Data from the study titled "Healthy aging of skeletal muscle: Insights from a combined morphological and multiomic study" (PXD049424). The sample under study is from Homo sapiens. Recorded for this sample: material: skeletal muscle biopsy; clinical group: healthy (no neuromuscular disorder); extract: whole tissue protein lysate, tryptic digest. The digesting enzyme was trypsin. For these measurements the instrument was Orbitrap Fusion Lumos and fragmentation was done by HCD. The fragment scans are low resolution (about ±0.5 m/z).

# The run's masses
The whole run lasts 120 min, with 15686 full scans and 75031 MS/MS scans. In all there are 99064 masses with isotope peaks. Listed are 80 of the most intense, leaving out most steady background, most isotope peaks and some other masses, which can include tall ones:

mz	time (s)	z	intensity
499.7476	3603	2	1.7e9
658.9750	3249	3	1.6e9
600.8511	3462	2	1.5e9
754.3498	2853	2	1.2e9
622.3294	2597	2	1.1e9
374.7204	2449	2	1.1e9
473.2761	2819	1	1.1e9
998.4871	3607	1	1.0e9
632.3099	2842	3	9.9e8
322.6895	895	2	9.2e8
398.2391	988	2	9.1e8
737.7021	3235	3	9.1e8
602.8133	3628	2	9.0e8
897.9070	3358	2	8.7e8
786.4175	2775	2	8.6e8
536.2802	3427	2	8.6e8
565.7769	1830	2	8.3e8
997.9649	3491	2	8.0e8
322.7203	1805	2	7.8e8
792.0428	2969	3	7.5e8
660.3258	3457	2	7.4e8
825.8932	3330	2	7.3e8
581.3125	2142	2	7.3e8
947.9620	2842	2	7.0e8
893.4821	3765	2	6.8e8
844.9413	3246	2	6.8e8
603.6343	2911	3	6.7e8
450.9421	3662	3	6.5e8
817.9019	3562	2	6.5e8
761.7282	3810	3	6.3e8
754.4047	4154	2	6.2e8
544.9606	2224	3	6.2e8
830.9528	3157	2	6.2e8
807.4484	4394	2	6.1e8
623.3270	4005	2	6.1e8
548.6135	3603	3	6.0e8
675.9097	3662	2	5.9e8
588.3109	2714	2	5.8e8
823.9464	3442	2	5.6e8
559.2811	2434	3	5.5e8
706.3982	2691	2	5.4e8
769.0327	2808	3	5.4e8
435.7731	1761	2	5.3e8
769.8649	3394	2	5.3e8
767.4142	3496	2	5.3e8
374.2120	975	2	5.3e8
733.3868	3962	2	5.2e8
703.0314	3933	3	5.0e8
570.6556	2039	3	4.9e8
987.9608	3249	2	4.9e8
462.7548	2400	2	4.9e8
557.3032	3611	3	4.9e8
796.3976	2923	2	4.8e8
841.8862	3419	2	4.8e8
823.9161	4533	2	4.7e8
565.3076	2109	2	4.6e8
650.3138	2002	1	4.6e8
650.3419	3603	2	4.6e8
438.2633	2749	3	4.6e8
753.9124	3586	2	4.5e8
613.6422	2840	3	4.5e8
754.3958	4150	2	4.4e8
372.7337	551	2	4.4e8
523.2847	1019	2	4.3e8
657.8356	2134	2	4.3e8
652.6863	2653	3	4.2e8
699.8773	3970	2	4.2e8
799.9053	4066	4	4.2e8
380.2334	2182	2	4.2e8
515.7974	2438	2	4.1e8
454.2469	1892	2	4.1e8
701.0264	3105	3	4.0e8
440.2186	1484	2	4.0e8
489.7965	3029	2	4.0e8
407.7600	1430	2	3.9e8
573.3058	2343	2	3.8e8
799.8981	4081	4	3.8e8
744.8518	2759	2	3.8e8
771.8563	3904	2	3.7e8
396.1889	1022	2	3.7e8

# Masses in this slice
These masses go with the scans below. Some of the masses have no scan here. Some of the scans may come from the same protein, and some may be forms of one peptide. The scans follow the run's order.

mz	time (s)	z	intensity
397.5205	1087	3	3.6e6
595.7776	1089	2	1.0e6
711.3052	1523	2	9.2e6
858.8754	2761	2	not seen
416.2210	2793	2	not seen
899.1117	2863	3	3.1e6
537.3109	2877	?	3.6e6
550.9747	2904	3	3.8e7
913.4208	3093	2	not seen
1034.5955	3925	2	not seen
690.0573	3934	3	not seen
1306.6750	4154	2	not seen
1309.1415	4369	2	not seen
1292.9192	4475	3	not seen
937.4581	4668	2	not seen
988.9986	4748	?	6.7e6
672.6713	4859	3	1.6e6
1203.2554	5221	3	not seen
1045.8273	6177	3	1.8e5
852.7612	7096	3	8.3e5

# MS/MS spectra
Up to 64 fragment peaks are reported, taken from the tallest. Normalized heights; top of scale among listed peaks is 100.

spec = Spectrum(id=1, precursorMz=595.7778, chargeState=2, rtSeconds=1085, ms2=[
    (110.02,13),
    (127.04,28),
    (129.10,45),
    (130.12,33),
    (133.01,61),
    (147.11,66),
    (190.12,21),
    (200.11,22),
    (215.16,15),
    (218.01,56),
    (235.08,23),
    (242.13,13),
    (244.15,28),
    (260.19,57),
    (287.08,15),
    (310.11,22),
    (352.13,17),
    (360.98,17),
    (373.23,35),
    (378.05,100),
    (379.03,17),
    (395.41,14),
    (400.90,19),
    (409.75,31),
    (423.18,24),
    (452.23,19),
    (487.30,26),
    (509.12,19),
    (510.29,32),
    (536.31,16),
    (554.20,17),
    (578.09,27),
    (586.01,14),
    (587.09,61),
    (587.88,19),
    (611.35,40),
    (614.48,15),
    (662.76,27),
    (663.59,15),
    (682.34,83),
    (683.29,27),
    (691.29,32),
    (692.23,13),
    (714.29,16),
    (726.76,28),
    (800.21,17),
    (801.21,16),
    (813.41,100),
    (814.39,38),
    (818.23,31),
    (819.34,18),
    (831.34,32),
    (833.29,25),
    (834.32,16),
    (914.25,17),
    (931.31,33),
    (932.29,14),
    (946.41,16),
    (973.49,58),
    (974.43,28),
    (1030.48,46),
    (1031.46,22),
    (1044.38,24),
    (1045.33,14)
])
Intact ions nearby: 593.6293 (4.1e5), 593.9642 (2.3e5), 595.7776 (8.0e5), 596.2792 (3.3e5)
Best match: C(cam)GC(cam)MATHLLK [99%]
From: Titin (TTN, Q8WZ42)
Matched peaks: 813.41 [y(7)] | 378.05 [b(3)] | 682.34 [y(6)] | 147.11 [y(1)] | 133.01 [a(1)] | 587.09 [prec-H2O(2+)] | 973.49 [y(8)] | 260.19 [y(2)] | 218.01 [b(2)] | 1030.48 [y(9)] | 129.10 [y(1)-H2O] | 611.35 [y(5)] | 814.39 [y(7) M+1] | 373.23 [y(3)] | 931.31 [b(8)] | 510.29 [y(4)] | 409.75 [b(7)(2+)] | 818.23 [b(7)] | 974.43 [y(8) M+1] | 683.29 [y(6) M+1] | 487.30 [y(8)(2+)] | 1044.38 [b(9)] | 200.11 [b(2)-H2O] | 1031.46 [y(9) M+1] | 190.12 [a(2)] | 509.12 [b(4)] | 819.34 [b(7) M+1] | 379.03 [b(3) M+1] | 800.21 [b(7)-H2O] | 1045.33 [b(9) M+1] | 932.29 [b(8) M+1] | 110.02 [immonium H] | 242.13 [y(2)-H2O]

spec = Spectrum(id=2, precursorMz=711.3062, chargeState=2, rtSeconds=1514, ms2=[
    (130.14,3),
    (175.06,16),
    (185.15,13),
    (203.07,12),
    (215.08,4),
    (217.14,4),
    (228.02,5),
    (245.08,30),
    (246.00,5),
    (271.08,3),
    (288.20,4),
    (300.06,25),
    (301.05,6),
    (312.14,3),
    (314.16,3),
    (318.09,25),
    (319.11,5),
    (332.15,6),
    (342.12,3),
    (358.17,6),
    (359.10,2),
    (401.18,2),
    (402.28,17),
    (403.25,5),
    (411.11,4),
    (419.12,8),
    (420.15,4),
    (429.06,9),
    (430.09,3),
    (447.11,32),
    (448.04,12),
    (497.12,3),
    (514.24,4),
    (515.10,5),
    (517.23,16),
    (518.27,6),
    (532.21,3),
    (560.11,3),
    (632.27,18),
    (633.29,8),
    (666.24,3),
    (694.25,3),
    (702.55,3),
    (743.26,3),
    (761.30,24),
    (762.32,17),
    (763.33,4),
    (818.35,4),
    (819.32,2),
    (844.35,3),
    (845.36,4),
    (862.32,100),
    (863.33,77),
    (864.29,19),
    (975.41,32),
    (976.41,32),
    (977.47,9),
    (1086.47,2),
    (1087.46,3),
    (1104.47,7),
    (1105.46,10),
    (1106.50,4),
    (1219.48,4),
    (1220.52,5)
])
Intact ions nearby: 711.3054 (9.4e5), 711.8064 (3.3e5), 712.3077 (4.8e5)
Best match: DSDEITEDDNIR [99%]
From: Titin (TTN, Q8WZ42)
Matched peaks: 862.32 [y(7)] | 447.11 [b(4)] | 975.41 [y(8)] | 300.06 [b(3)-H2O] | 318.09 [b(3)] | 761.30 [y(6)] | 632.27 [y(5)] | 402.28 [y(3)] | 175.06 [y(1) or a(2)] | 517.23 [y(4)] | 185.15 [b(2)-H2O] | 203.07 [b(2)] | 448.04 [b(4) M+1] | 429.06 [b(4)-H2O] | 633.29 [y(5) M+1] | 419.12 [a(4)] | 1104.47 [y(9)] | 518.27 [y(4) M+1] | 403.25 [y(3) M+1] | 845.36 [y(7)-NH3] | 288.20 [y(2)] | 844.35 [y(7)-H2O] | 532.21 [a(5)] | 1087.46 [y(9)-NH3] | 560.11 [b(5)] | 271.08 [y(2)-NH3] | 743.26 [y(6)-H2O] | 1086.47 [y(9)-H2O]

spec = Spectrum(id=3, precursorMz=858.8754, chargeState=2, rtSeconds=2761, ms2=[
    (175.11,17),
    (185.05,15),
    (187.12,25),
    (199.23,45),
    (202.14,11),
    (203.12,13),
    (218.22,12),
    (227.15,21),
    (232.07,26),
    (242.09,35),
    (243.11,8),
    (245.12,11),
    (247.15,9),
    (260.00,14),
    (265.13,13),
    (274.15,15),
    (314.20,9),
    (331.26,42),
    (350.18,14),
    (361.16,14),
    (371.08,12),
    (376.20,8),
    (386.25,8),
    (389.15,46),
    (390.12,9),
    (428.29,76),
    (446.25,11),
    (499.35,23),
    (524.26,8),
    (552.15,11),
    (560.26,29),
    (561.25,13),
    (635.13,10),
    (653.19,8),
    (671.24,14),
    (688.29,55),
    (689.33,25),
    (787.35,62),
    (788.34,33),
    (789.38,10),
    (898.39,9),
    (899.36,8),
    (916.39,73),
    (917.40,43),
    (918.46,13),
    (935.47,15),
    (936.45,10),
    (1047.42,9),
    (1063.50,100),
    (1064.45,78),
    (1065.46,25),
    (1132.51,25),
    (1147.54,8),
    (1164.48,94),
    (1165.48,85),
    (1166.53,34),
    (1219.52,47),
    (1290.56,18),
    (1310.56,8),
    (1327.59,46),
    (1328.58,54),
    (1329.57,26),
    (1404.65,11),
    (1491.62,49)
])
Best match: DSGEYTFEVQNDVGR selected as M+1 [80%]
From: Titin (TTN, Q8WZ42), if the peptide is right
Matched peaks: 1063.50 [y(9)] | 1164.48 [y(10)] | 1165.48 [y(10) M+1] | 1064.45 [y(9) M+1] | 916.39 [y(8)] | 787.35 [y(7)] | 688.29 [y(6)] | 389.15 [b(4)] | 1327.59 [y(11)] | 917.40 [y(8) M+1] | 331.26 [y(3)] | 242.09 [b(3)-H2O] | 788.34 [y(7) M+1] | 560.26 [y(5)] | 232.07 [y(2) or a(3)] | 689.33 [y(6) M+1] | 175.11 [y(1)] | 185.05 [b(2)-H2O] | 260.00 [b(3)] | 361.16 [a(4)] | 671.24 [y(6)-NH3] | 203.12 [b(2)] | 561.25 [y(5) M+1] | 371.08 [b(4)-H2O] | 446.25 [y(4)] | 552.15 [b(5)] | 635.13 [b(6)-H2O] | 390.12 [b(4) M+1] | 314.20 [y(3)-NH3] | 898.39 [y(8)-H2O] | 1310.56 [y(11)-NH3] | 1147.54 [y(10)-NH3] | 653.19 [b(6)]

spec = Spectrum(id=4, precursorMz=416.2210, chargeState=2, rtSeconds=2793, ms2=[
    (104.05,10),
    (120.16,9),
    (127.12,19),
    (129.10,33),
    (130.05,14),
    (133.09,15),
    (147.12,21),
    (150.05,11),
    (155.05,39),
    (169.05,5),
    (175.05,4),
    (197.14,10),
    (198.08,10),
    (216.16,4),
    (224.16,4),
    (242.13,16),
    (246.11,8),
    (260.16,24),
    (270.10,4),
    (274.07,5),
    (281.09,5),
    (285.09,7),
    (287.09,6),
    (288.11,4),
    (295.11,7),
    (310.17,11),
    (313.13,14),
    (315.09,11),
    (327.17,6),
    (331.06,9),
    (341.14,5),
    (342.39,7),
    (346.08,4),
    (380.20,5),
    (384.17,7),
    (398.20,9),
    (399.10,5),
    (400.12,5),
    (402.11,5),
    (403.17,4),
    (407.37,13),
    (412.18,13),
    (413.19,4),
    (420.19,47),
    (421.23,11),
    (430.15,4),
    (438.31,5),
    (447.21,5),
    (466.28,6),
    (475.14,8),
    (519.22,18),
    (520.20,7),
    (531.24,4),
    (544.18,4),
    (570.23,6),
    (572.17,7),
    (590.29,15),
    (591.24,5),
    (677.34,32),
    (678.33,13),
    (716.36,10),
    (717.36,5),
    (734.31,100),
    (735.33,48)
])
Best match: PGSAVC(cam)LK [90%]
From: Titin (TTN, Q8WZ42)
Matched peaks: 734.31 [y(7)] | 735.33 [y(7) M+1] | 420.19 [y(3)] | 155.05 [b(2)] | 129.10 [y(1)-H2O] | 677.34 [y(6)] | 260.16 [y(2)] | 147.12 [y(1)] | 127.12 [a(2)] | 519.22 [y(4)] | 242.13 [b(3) or y(2)-H2O] | 590.29 [y(5)] | 313.13 [b(4)] | 412.18 [b(5)] | 678.33 [y(6) M+1] | 407.37 [prec-H2O(2+)] | 421.23 [y(3) M+1] | 716.36 [y(7)-H2O] | 384.17 [a(5)] | 295.11 [b(4)-H2O] | 285.09 [a(4)] | 520.20 [y(4) M+1] | 572.17 [b(6)] | 591.24 [y(5) M+1] | 402.11 [y(3)-H2O] | 413.19 [b(5) M+1] | 544.18 [a(6)] | 224.16 [b(3)-H2O]

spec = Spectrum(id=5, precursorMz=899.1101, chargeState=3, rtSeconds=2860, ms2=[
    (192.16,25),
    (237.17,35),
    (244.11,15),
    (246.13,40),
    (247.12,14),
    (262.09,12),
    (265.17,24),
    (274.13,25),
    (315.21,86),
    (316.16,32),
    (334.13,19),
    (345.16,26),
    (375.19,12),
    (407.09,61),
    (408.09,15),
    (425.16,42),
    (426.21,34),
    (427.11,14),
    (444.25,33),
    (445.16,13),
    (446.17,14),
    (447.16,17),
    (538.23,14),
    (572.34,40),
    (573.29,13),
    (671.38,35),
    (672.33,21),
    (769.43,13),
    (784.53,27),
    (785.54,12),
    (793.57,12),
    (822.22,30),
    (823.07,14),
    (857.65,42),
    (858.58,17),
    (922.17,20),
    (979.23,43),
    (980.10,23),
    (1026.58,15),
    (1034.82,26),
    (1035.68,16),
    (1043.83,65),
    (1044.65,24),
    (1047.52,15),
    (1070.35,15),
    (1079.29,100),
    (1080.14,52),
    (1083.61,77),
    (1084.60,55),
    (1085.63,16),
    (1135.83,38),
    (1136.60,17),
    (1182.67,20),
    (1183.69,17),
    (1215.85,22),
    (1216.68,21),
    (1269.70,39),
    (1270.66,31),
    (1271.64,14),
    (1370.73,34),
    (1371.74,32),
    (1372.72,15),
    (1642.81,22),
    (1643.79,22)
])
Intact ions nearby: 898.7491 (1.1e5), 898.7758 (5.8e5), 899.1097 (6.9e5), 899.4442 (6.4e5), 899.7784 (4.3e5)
Best match: YTC(cam)LAEN(deam)EAGSQTSVGELIVKEPAK [75%]; or YTC(cam)LAENEAGSQTSVGELIVKEPAK selected as M+1 [10%]; or YTC(cam)LAENEAGSQ(deam)TSVGELIVKEPAK [5%]
From: Titin (TTN, Q8WZ42)
Matched peaks for the first candidate: 1079.29 [y(21)(2+)] | 315.21 [y(3)] | 1083.61 [y(10)] | 1043.83 [y(20)(2+)] | 407.09 [b(3)-H2O] | 1084.60 [y(10) M+1] | 979.23 [y(19)(2+)] | 857.65 [y(17)(2+)] | 425.16 [b(3)] | 572.34 [y(5)] | 1269.70 [y(12)] | 1135.83 [y(22)(2+)] | 237.17 [a(2)] | 671.38 [y(6)] | 1370.73 [y(13)] | 444.25 [y(4)] | 1371.74 [y(13) M+1] | 1270.66 [y(12) M+1] | 822.22 [y(16)(2+)] | 784.53 [y(7)] | 265.17 [b(2)] | 1643.79 [y(16) M+1] | 1642.81 [y(16)] | 1182.67 [y(11)] | 922.17 [y(18)(2+)] | 1183.69 [y(11) M+1] | 408.09 [b(3)-H2O M+1] | 1026.58 [y(9)] | 538.23 [b(4)] | 573.29 [y(5) M+1] | 445.16 [y(4) M+1] | 785.54 [y(7) M+1] | 793.57 [y(15)(2+)]

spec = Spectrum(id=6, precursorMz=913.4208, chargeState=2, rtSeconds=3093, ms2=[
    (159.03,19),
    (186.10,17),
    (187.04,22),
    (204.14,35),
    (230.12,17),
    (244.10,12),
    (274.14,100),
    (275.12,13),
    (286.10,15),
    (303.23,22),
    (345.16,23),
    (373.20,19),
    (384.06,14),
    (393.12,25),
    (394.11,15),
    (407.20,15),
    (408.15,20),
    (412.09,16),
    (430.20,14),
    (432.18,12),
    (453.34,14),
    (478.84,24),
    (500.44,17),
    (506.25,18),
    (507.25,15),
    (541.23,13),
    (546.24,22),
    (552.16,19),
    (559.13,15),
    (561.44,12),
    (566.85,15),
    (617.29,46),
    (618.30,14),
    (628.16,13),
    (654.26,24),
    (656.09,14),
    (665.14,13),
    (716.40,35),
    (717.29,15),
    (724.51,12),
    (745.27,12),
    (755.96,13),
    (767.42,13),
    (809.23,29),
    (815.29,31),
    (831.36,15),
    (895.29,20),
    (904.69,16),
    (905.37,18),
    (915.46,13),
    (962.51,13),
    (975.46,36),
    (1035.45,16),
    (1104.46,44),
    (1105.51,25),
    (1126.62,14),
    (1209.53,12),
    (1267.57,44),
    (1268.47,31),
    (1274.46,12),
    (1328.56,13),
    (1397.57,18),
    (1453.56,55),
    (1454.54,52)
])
Best match: SADVGEYEC(cam)VVANEVGK [99%]
From: Titin (TTN, Q8WZ42)
Matched peaks: 274.14 [b(3)] | 1453.56 [y(13)] | 1454.54 [y(13) M+1] | 617.29 [y(6)] | 1104.46 [y(10)] | 1267.57 [y(11)] | 975.46 [y(9)] | 716.40 [y(7)] | 204.14 [y(2)] | 1268.47 [y(11) M+1] | 815.29 [y(8)] | 1105.51 [y(10) M+1] | 345.16 [a(4)] | 303.23 [y(3)] | 187.04 [y(2)-NH3] | 546.24 [y(5)] | 408.15 [y(8)(2+)] | 159.03 [b(2)] | 373.20 [b(4)] | 186.10 [y(2)-H2O] | 412.09 [b(5)-H2O] | 559.13 [b(6)] | 286.10 [y(3)-NH3] | 717.29 [y(7) M+1] | 430.20 [b(5)] | 618.30 [y(6) M+1] | 541.23 [b(6)-H2O] | 432.18 [y(4)] | 1209.53 [b(11)]

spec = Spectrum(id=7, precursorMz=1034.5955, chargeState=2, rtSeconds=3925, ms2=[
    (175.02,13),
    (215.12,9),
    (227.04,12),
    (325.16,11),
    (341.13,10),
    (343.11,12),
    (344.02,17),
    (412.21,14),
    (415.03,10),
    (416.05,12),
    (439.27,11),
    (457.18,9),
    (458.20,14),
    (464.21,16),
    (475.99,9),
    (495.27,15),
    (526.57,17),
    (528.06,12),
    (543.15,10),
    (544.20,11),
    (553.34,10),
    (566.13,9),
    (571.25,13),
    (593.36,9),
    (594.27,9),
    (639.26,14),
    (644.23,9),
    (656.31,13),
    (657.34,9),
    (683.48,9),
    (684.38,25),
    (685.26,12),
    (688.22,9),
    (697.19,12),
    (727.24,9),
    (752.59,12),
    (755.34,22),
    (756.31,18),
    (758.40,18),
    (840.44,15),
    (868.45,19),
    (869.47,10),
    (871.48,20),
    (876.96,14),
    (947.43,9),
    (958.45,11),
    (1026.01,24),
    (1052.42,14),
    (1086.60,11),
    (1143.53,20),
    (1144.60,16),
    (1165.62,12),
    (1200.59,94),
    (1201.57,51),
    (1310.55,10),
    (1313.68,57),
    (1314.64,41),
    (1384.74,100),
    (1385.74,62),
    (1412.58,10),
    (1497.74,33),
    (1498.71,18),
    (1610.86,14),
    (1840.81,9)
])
Best match: KVDDLIALGGQTVTLQAAVR [99%]
From: Titin (TTN, Q8WZ42)
Matched peaks: 1384.74 [y(14)] | 1200.59 [y(12)] | 1385.74 [y(14) M+1] | 1313.68 [y(13)] | 1201.57 [y(12) M+1] | 1314.64 [y(13) M+1] | 1497.74 [y(15)] | 684.38 [b(6)] | 755.34 [b(7)] | 1143.53 [y(11)] | 868.45 [b(8)] | 1498.71 [y(15) M+1] | 758.40 [y(7)] | 1144.60 [y(11) M+1] | 840.44 [a(8) or y(8)-NH3] | 1610.86 [y(16)] | 458.20 [b(4)] | 639.26 [y(6)-H2O] | 175.02 [y(1)] | 571.25 [b(5)] | 656.31 [a(6)] | 416.05 [y(4)] | 343.11 [b(3)] | 685.26 [b(6) M+1] | 544.20 [y(5)] | 325.16 [b(3)-H2O] | 958.45 [y(9)] | 1086.60 [y(10)] | 543.15 [a(5)] | 1310.55 [b(13)] | 869.47 [b(8) M+1] | 553.34 [b(5)-H2O] | 947.43 [b(19)(2+)] | 657.34 [y(6)] | 1840.81 [y(18)]

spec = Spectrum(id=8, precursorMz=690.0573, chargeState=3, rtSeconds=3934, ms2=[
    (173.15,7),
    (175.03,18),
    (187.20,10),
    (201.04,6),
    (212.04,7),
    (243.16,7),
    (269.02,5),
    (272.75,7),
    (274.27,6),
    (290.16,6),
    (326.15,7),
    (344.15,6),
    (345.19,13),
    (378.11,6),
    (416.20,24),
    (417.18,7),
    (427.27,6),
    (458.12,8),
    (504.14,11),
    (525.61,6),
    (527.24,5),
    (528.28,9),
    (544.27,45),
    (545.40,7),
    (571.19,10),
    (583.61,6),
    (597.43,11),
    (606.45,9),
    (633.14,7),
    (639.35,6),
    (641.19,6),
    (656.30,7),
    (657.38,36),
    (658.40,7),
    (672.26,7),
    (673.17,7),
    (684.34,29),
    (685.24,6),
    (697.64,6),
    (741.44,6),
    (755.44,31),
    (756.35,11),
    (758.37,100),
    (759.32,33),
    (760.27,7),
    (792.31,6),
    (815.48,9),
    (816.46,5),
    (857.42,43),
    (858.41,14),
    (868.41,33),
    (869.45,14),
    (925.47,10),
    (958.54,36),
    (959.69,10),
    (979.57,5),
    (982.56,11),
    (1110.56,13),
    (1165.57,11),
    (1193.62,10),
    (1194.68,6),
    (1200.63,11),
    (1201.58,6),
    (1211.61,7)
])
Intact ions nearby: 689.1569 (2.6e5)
The same neutral mass as scan 7, in a different charge state and at about the same time. Recurring here: scan 7's b(8), y(1), y(4), y(5), y(6), y(7), y(9) and y(12).
Best match: KVDDLIALGGQTVTLQAAVR [90%]
From: Titin (TTN, Q8WZ42)
Matched peaks: 758.37 [y(7)] | 544.27 [y(5)] | 857.42 [y(8)] | 657.38 [y(6)] | 958.54 [y(9)] | 759.32 [y(7) M+1] | 868.41 [b(8)] | 755.44 [b(7)] | 684.34 [b(6)] | 416.20 [y(4)] | 175.03 [y(1)] | 858.41 [y(8) M+1] | 869.45 [b(8) M+1] | 1110.56 [b(11)] | 345.19 [y(3)] | 982.56 [b(10)] | 597.43 [b(12)-H2O(2+)] | 1200.63 [y(12)] | 756.35 [b(7) M+1] | 959.69 [y(9) M+1] | 571.19 [b(5)] | 1193.62 [b(12)-H2O] | 925.47 [b(9)] | 606.45 [b(12)(2+)] | 458.12 [b(4)] | 1211.61 [b(12)] | 658.40 [y(6) M+1] | 545.40 [y(5) M+1] | 326.15 [b(3)-NH3] | 173.15 [y(3)(2+)] | 417.18 [y(4) M+1] | 272.75 [y(5)(2+)] | 274.27 [y(2)] | 685.24 [b(6) M+1] | 1194.68 [b(12)-H2O M+1] | 639.35 [y(6)-H2O] | 1201.58 [y(12) M+1] | 527.24 [y(5)-NH3]

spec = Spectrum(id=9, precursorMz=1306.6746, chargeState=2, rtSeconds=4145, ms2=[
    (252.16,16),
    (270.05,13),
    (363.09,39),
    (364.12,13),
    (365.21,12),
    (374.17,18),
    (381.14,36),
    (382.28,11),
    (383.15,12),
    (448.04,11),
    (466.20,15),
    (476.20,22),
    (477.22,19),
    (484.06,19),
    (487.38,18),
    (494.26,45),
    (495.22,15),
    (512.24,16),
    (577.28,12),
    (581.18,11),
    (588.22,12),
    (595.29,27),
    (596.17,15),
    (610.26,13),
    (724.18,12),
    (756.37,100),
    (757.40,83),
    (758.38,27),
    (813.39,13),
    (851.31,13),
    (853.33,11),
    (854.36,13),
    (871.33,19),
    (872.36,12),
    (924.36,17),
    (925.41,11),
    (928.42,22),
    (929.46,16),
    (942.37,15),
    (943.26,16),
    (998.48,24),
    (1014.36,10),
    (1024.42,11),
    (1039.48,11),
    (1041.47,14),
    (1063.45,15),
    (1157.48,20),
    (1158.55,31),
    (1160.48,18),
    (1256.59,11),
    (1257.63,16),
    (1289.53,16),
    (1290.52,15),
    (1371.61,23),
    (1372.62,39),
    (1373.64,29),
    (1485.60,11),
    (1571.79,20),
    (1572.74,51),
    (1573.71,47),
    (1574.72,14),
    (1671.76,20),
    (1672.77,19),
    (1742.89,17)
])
Best match: EPATITEEAVSIDVTQGDPATLQVK [98%]
From: Titin (TTN, Q8WZ42)
Matched peaks: 756.37 [y(7)] | 494.26 [b(5)-H2O] | 381.14 [b(4)-H2O] | 1158.55 [y(22)(2+)] | 595.29 [b(6)-H2O] | 1371.61 [y(13)] | 928.42 [y(9)] | 1157.48 [y(11)] | 1571.79 [y(15)] | 871.33 [b(8) or y(8)] | 374.17 [y(3)] | 487.38 [y(4)] | 924.36 [b(9)-H2O] | 512.24 [b(5)] | 929.46 [y(9) M+1] | 942.37 [b(9)] | 495.22 [b(5)-H2O M+1] | 1041.47 [b(10)] | 854.36 [y(8)-NH3] | 270.05 [a(3)] | 724.18 [b(7)-H2O] | 588.22 [y(5)] | 925.41 [b(9)-H2O M+1] | 1024.42 [b(10)-NH3] | 382.28 [b(4)-H2O M+1] | 1256.59 [y(12)] | 1039.48 [y(10)-NH3] | 853.33 [b(8)-H2O]

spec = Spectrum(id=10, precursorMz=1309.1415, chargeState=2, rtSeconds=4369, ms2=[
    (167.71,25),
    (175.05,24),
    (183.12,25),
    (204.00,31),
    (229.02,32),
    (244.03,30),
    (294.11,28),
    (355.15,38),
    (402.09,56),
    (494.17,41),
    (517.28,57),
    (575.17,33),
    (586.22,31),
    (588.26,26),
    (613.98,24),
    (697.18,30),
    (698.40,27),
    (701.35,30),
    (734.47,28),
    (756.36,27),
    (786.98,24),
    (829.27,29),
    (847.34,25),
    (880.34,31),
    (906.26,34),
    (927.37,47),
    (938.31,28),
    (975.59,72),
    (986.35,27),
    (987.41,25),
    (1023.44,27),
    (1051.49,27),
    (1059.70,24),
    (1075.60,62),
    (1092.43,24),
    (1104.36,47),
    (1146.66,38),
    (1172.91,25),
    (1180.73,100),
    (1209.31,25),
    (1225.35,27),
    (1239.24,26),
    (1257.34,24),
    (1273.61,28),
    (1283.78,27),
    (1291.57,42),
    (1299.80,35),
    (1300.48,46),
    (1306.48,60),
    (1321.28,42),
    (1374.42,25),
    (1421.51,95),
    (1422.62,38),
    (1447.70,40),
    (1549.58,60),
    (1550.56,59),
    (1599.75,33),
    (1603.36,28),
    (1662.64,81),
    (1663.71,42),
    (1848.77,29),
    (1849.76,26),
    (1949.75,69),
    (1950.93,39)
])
Compared with scan 2, this peptide measures about 1195.67 Da heavier. The peaks in common include that scan's y(3), y(4) and y(9).
Best match: GSLPITVTWLKDSDEITEDDNIR [90%]
From: Titin (TTN, Q8WZ42)
Matched peaks: 1180.73 [y(20)(2+)] | 1421.51 [y(12)] | 1662.64 [y(14)] | 975.59 [y(16)(2+) or y(8)] | 1949.75 [y(16)] | 1075.60 [y(18)(2+)] | 1306.48 [y(11)] | 1549.58 [y(13)] | 1550.56 [y(13) M+1] | 517.28 [y(4)] | 402.09 [y(3)] | 1104.36 [y(9)] | 1300.48 [prec-H2O(2+)] | 1663.71 [y(14) M+1] | 1950.93 [y(16) M+1] | 355.15 [b(4)] | 1422.62 [y(12) M+1] | 1848.77 [y(15)] | 1051.49 [b(10)-NH3 or b(19)(2+)] | 1849.76 [y(15) M+1] | 175.05 [y(1)]

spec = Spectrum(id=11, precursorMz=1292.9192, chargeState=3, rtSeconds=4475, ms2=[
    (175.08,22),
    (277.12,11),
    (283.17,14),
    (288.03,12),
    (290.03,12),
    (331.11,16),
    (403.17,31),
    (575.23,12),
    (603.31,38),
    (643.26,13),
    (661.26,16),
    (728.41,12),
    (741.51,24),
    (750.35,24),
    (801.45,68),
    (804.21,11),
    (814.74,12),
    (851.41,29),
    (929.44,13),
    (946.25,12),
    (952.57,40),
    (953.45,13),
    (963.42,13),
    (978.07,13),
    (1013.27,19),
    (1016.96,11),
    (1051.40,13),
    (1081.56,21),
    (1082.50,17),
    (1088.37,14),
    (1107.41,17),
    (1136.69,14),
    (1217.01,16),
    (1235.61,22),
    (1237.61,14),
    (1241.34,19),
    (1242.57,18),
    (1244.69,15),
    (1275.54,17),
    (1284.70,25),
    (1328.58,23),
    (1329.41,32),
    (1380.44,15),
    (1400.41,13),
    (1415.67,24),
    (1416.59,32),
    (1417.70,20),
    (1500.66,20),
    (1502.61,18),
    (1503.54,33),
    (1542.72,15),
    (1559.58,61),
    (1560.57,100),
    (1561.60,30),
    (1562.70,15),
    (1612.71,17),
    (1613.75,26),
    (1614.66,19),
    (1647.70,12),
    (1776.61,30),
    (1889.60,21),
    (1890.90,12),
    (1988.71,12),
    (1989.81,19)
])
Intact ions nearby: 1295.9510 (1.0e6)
Best match: FYSAELHDSGQYTFEISNEVGSSSC(cam)ETTFTVLDR [90%]
From: Titin (TTN, Q8WZ42)
Matched peaks: 1559.58 [y(14)] | 952.57 [y(8)] | 603.31 [y(5)] | 403.17 [y(3)] | 851.41 [y(7)] | 1415.67 [y(12)] | 750.35 [y(6)] | 1328.58 [y(11)] | 1235.61 [b(11)] | 175.08 [y(1)] | 1081.56 [y(9)] | 1502.61 [y(13)] | 1082.50 [y(9) M+1] | 1275.54 [b(23)(2+)] | 1107.41 [b(10)] | 1542.72 [y(14)-NH3] | 283.17 [a(2)] | 953.45 [y(8) M+1] | 1051.40 [y(19)(2+)] | 963.42 [b(8)] | 1988.71 [y(18)] | 290.03 [y(2)]

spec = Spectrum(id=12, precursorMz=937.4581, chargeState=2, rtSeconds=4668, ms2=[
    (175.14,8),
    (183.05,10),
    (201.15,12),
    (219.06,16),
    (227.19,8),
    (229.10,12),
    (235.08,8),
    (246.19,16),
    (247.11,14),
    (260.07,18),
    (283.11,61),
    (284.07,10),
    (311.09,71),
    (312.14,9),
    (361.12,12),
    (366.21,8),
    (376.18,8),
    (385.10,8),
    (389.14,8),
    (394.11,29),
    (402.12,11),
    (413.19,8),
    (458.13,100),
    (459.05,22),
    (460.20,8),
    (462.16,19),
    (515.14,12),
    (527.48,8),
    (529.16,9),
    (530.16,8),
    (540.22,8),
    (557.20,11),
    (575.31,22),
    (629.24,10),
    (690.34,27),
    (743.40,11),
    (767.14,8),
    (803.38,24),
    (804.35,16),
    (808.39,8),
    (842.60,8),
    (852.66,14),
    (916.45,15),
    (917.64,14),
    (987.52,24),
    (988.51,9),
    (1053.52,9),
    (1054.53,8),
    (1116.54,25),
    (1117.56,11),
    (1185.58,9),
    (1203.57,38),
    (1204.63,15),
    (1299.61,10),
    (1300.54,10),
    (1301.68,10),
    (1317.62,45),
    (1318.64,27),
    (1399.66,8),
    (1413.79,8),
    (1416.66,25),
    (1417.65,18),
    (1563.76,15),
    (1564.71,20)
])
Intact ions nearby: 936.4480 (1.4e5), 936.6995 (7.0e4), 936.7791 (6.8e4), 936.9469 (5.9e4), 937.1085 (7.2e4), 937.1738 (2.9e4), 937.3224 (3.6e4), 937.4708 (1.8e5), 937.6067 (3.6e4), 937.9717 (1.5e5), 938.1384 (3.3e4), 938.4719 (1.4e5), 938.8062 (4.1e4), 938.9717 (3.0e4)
Best match: M(ox)YFVNSEAILDITDVK [90%]
From: Titin (TTN, Q8WZ42)
Matched peaks: 458.13 [b(3)] | 311.09 [b(2)] | 283.11 [a(2)] | 1317.62 [y(12)] | 1203.57 [y(11)] | 1318.64 [y(12) M+1] | 690.34 [y(6)] | 1416.66 [y(13)] | 1116.54 [y(10)] | 987.52 [y(9)] | 803.38 [y(7)] | 575.31 [y(5)] | 459.05 [b(3) M+1] | 462.16 [y(4)] | 1417.65 [y(13) M+1] | 246.19 [y(2)] | 804.35 [y(7) M+1] | 916.45 [y(8)] | 1204.63 [y(11) M+1] | 1563.76 [y(14)] | 361.12 [y(3)] | 229.10 [y(2)-NH3] | 557.20 [b(4)] | 1117.56 [y(10) M+1] | 1299.61 [b(11) or y(12)-H2O] | 529.16 [a(4)] | 988.51 [y(9) M+1] | 1185.58 [y(11)-H2O] | 1399.66 [y(13)-NH3]

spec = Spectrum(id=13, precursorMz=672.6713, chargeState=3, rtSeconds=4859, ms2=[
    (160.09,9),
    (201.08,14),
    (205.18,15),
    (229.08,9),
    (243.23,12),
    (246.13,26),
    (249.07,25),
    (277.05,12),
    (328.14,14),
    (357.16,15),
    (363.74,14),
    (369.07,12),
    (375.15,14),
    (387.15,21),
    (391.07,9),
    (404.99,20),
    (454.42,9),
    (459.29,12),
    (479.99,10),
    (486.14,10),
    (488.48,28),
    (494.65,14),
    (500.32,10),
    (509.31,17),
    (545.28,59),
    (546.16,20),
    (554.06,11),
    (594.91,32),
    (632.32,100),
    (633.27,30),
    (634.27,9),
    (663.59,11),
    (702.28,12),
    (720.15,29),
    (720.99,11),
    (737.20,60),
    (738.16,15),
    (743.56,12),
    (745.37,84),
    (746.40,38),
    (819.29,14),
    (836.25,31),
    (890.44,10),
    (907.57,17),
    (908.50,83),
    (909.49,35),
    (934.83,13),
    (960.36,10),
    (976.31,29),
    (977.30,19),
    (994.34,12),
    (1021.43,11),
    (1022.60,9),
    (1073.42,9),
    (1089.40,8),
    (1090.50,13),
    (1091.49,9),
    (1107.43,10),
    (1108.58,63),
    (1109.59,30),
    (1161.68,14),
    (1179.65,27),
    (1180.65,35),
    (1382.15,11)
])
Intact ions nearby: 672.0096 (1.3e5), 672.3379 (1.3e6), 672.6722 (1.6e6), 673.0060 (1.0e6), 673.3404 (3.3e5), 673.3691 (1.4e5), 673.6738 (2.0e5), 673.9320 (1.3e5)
Best match: MTFENNVASLYLSGIEVK selected as M+1 [70%]
From: Titin (TTN, Q8WZ42), if the peptide is right
Matched peaks: 632.32 [y(6)] | 745.37 [y(7)] | 908.50 [y(8)] | 1108.58 [y(10)] | 737.20 [b(6)] | 545.28 [y(5)] | 746.40 [y(7) M+1] | 909.49 [y(8) M+1] | 836.25 [b(7)] | 633.27 [y(6) M+1] | 1109.59 [y(10) M+1] | 1179.65 [y(11)] | 246.13 [y(2)] | 546.16 [y(5) M+1] | 509.31 [b(4)] | 357.16 [y(3)-H2O] | 738.16 [b(6) M+1] | 375.15 [y(3)] | 819.29 [b(7)-NH3] | 1090.50 [b(10)-NH3 or y(10)-H2O] | 934.83 [b(17)(2+)] | 994.34 [b(9)] | 1021.43 [y(9)] | 1107.43 [b(10)] | 890.44 [y(8)-H2O] | 229.08 [y(2)-NH3] | 1022.60 [y(9) M+1]

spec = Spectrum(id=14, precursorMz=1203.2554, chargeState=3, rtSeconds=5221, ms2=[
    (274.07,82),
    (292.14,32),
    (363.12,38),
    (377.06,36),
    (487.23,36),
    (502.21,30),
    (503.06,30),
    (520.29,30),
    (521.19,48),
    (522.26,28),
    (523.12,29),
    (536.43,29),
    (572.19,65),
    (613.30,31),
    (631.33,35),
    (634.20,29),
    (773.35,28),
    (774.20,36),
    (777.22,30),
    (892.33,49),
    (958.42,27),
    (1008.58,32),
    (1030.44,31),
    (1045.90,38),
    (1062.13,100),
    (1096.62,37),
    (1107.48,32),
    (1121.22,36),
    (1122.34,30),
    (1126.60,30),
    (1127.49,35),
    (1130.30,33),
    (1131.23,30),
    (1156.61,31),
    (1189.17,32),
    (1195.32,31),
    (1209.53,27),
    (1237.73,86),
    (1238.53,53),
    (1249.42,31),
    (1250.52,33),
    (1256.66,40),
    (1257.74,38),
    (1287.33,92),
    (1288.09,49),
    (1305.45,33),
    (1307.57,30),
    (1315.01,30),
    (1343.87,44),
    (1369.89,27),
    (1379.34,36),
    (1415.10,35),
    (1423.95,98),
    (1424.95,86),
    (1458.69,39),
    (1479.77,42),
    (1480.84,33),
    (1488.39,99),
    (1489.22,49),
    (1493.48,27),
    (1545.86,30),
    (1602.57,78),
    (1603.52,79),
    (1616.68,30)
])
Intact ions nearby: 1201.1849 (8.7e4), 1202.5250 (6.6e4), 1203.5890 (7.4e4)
Best match: GSFIDLEC(cam)IVAGSHPISIQWFKDDQ(deam)EISASEK [75%]; or GSFIDLEC(cam)IVAGSHPISIQ(deam)WFKDDQEISASEK [5%]
The peaks do not settle the modification site.
From: Titin (TTN, Q8WZ42), if the peptide is right
Matched peaks for the first candidate: 1488.39 [y(26)(2+)] | 1423.95 [y(25)(2+)] | 1287.33 [y(23)(2+)] | 1237.73 [y(22)(2+)] | 1602.57 [y(28)(2+)] | 892.33 [y(8)] | 521.19 [y(5)] | 1343.87 [y(24)(2+)] | 363.12 [y(3)] | 1130.30 [y(19)(2+)] | 1250.52 [y(11)] | 292.14 [b(3)] | 520.29 [b(5)] | 502.21 [b(5)-H2O] | 634.20 [y(6)]

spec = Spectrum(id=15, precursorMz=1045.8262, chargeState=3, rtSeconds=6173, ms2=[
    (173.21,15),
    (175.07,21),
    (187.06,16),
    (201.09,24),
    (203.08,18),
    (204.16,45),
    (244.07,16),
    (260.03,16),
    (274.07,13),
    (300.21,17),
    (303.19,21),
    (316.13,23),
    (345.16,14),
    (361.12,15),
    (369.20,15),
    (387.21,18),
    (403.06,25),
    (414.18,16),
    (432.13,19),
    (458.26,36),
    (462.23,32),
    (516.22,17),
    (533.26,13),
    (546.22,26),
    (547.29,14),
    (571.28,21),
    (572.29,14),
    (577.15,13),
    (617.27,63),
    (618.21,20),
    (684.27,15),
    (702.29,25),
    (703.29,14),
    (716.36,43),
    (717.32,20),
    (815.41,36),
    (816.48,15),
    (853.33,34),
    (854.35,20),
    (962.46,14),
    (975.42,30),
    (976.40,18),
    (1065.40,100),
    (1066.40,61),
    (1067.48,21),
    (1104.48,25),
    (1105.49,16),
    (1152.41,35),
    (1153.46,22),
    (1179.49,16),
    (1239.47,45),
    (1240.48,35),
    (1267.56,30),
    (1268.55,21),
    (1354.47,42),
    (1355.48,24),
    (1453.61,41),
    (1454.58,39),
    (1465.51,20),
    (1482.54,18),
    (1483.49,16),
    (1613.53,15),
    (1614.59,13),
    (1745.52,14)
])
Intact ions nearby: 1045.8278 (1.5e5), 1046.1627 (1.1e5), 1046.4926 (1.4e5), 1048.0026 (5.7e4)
Relative to scan 6, this peptide measures about 1309.63 Da heavier. Recurring here: scan 6's y(3), y(5), y(6), y(7), y(9), y(10), y(11) and y(13).
Best match: SLVC(cam)LEIFSFNSADVGEYEC(cam)VVANEVGK [98%]
From: Titin (TTN, Q8WZ42)
Matched peaks: 617.27 [y(6)] | 204.16 [y(2)] | 716.36 [y(7)] | 1453.61 [y(13)] | 1454.58 [y(13) M+1] | 815.41 [y(8) or b(7)] | 1267.56 [y(11)] | 975.42 [y(9)] | 546.22 [y(5)] | 1104.48 [y(10)] | 702.29 [b(6)] | 201.09 [b(2)] | 1268.55 [y(11) M+1] | 303.19 [y(3)] | 618.21 [y(6) M+1] | 717.32 [y(7) M+1] | 432.13 [y(4) or a(4)] | 976.40 [y(9) M+1] | 300.21 [b(3)] | 1105.49 [y(10) M+1] | 187.06 [y(2)-NH3] | 414.18 [y(4)-H2O] | 684.27 [b(6)-H2O] | 962.46 [b(8)] | 703.29 [b(6) M+1]

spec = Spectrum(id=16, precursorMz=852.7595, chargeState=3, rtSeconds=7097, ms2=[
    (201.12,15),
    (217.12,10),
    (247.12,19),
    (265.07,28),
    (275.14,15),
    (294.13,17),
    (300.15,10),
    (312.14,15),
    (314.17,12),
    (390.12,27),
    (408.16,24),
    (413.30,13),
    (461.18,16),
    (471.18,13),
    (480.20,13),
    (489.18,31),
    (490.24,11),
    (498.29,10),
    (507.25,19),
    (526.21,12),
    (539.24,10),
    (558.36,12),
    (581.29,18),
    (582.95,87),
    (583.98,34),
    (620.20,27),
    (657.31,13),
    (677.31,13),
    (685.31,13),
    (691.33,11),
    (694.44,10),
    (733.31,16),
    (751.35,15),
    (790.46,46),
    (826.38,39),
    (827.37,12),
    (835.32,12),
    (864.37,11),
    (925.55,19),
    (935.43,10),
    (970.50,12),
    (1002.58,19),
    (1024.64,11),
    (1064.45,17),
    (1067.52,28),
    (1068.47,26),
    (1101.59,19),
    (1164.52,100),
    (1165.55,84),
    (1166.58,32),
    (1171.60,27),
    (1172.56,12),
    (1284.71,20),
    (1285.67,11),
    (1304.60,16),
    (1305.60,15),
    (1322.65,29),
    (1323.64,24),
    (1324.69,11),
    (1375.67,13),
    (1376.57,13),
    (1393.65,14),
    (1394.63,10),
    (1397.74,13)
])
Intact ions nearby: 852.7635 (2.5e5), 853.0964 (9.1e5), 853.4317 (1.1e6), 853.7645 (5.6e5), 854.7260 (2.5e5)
Best match: EYDVMLLAEVAGTPPFEITWFK [99%]
From: Titin (TTN, Q8WZ42)
Matched peaks: 1164.52 [y(9)] | 582.95 [y(9)(2+)] | 1165.55 [y(9) M+1] | 489.18 [b(4)-H2O] | 1322.65 [y(11)] | 265.07 [a(2)] | 1067.52 [y(8)] | 620.20 [b(5)-H2O] | 390.12 [b(3)-H2O] | 1323.64 [y(11) M+1] | 408.16 [b(3)] | 507.25 [b(4)] | 581.29 [y(4)] | 294.13 [y(2)] | 1064.45 [b(9)] | 1304.60 [y(11)-H2O] | 733.31 [b(6)-H2O] | 1305.60 [y(11)-H2O M+1] | 751.35 [b(6)] | 1393.65 [y(12)] | 480.20 [y(3)] | 677.31 [y(5)-NH3] | 970.50 [y(7)] | 490.24 [b(4)-H2O M+1] | 864.37 [b(7)] | 935.43 [b(8)] | 1394.63 [y(12) M+1] | 694.44 [y(5)]

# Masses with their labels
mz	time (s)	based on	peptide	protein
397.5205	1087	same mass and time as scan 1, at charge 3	C(cam)GC(cam)MATHLLK	TTN
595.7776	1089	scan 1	C(cam)GC(cam)MATHLLK	TTN
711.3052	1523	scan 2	DSDEITEDDNIR	TTN
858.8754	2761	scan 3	DSGEYTFEVQNDVGR selected as M+1 (uncertain)	TTN, if the peptide is right
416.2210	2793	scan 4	PGSAVC(cam)LK	TTN
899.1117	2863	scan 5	YTC(cam)LAEN(deam)EAGSQTSVGELIVKEPAK (modification uncertain)	TTN
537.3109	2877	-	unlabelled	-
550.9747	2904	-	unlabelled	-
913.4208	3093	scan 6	SADVGEYEC(cam)VVANEVGK	TTN
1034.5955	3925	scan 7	KVDDLIALGGQTVTLQAAVR	TTN
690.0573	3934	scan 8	KVDDLIALGGQTVTLQAAVR	TTN
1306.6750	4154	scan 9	EPATITEEAVSIDVTQGDPATLQVK	TTN
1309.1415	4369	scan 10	GSLPITVTWLKDSDEITEDDNIR	TTN
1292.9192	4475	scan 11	FYSAELHDSGQYTFEISNEVGSSSC(cam)ETTFTVLDR	TTN
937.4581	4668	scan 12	M(ox)YFVNSEAILDITDVK	TTN
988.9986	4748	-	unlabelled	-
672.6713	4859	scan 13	MTFENNVASLYLSGIEVK selected as M+1 (uncertain)	TTN, if the peptide is right
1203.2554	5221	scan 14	GSFIDLEC(cam)IVAGSHPISIQWFKDDQ(deam)EISASEK (uncertain)	TTN, if the peptide is right
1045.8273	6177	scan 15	SLVC(cam)LEIFSFNSADVGEYEC(cam)VVANEVGK	TTN
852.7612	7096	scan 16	EYDVMLLAEVAGTPPFEITWFK	TTN

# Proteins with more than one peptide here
- Scans 1, 2, 4, 5, 6, 7, 8, 9, 10, 11, 12, 15 and 16: 12 peptides of Titin (TTN, Q8WZ42). These scans cover residues 4713-4728, 4811-4848, 4856-4875, 4921-4945, 5003-5036, 5146-5153, 5334-5355, 5438-5460 and 5504-5528 of its 34350 residues. Scans 3, 13 and 14 may belong here too.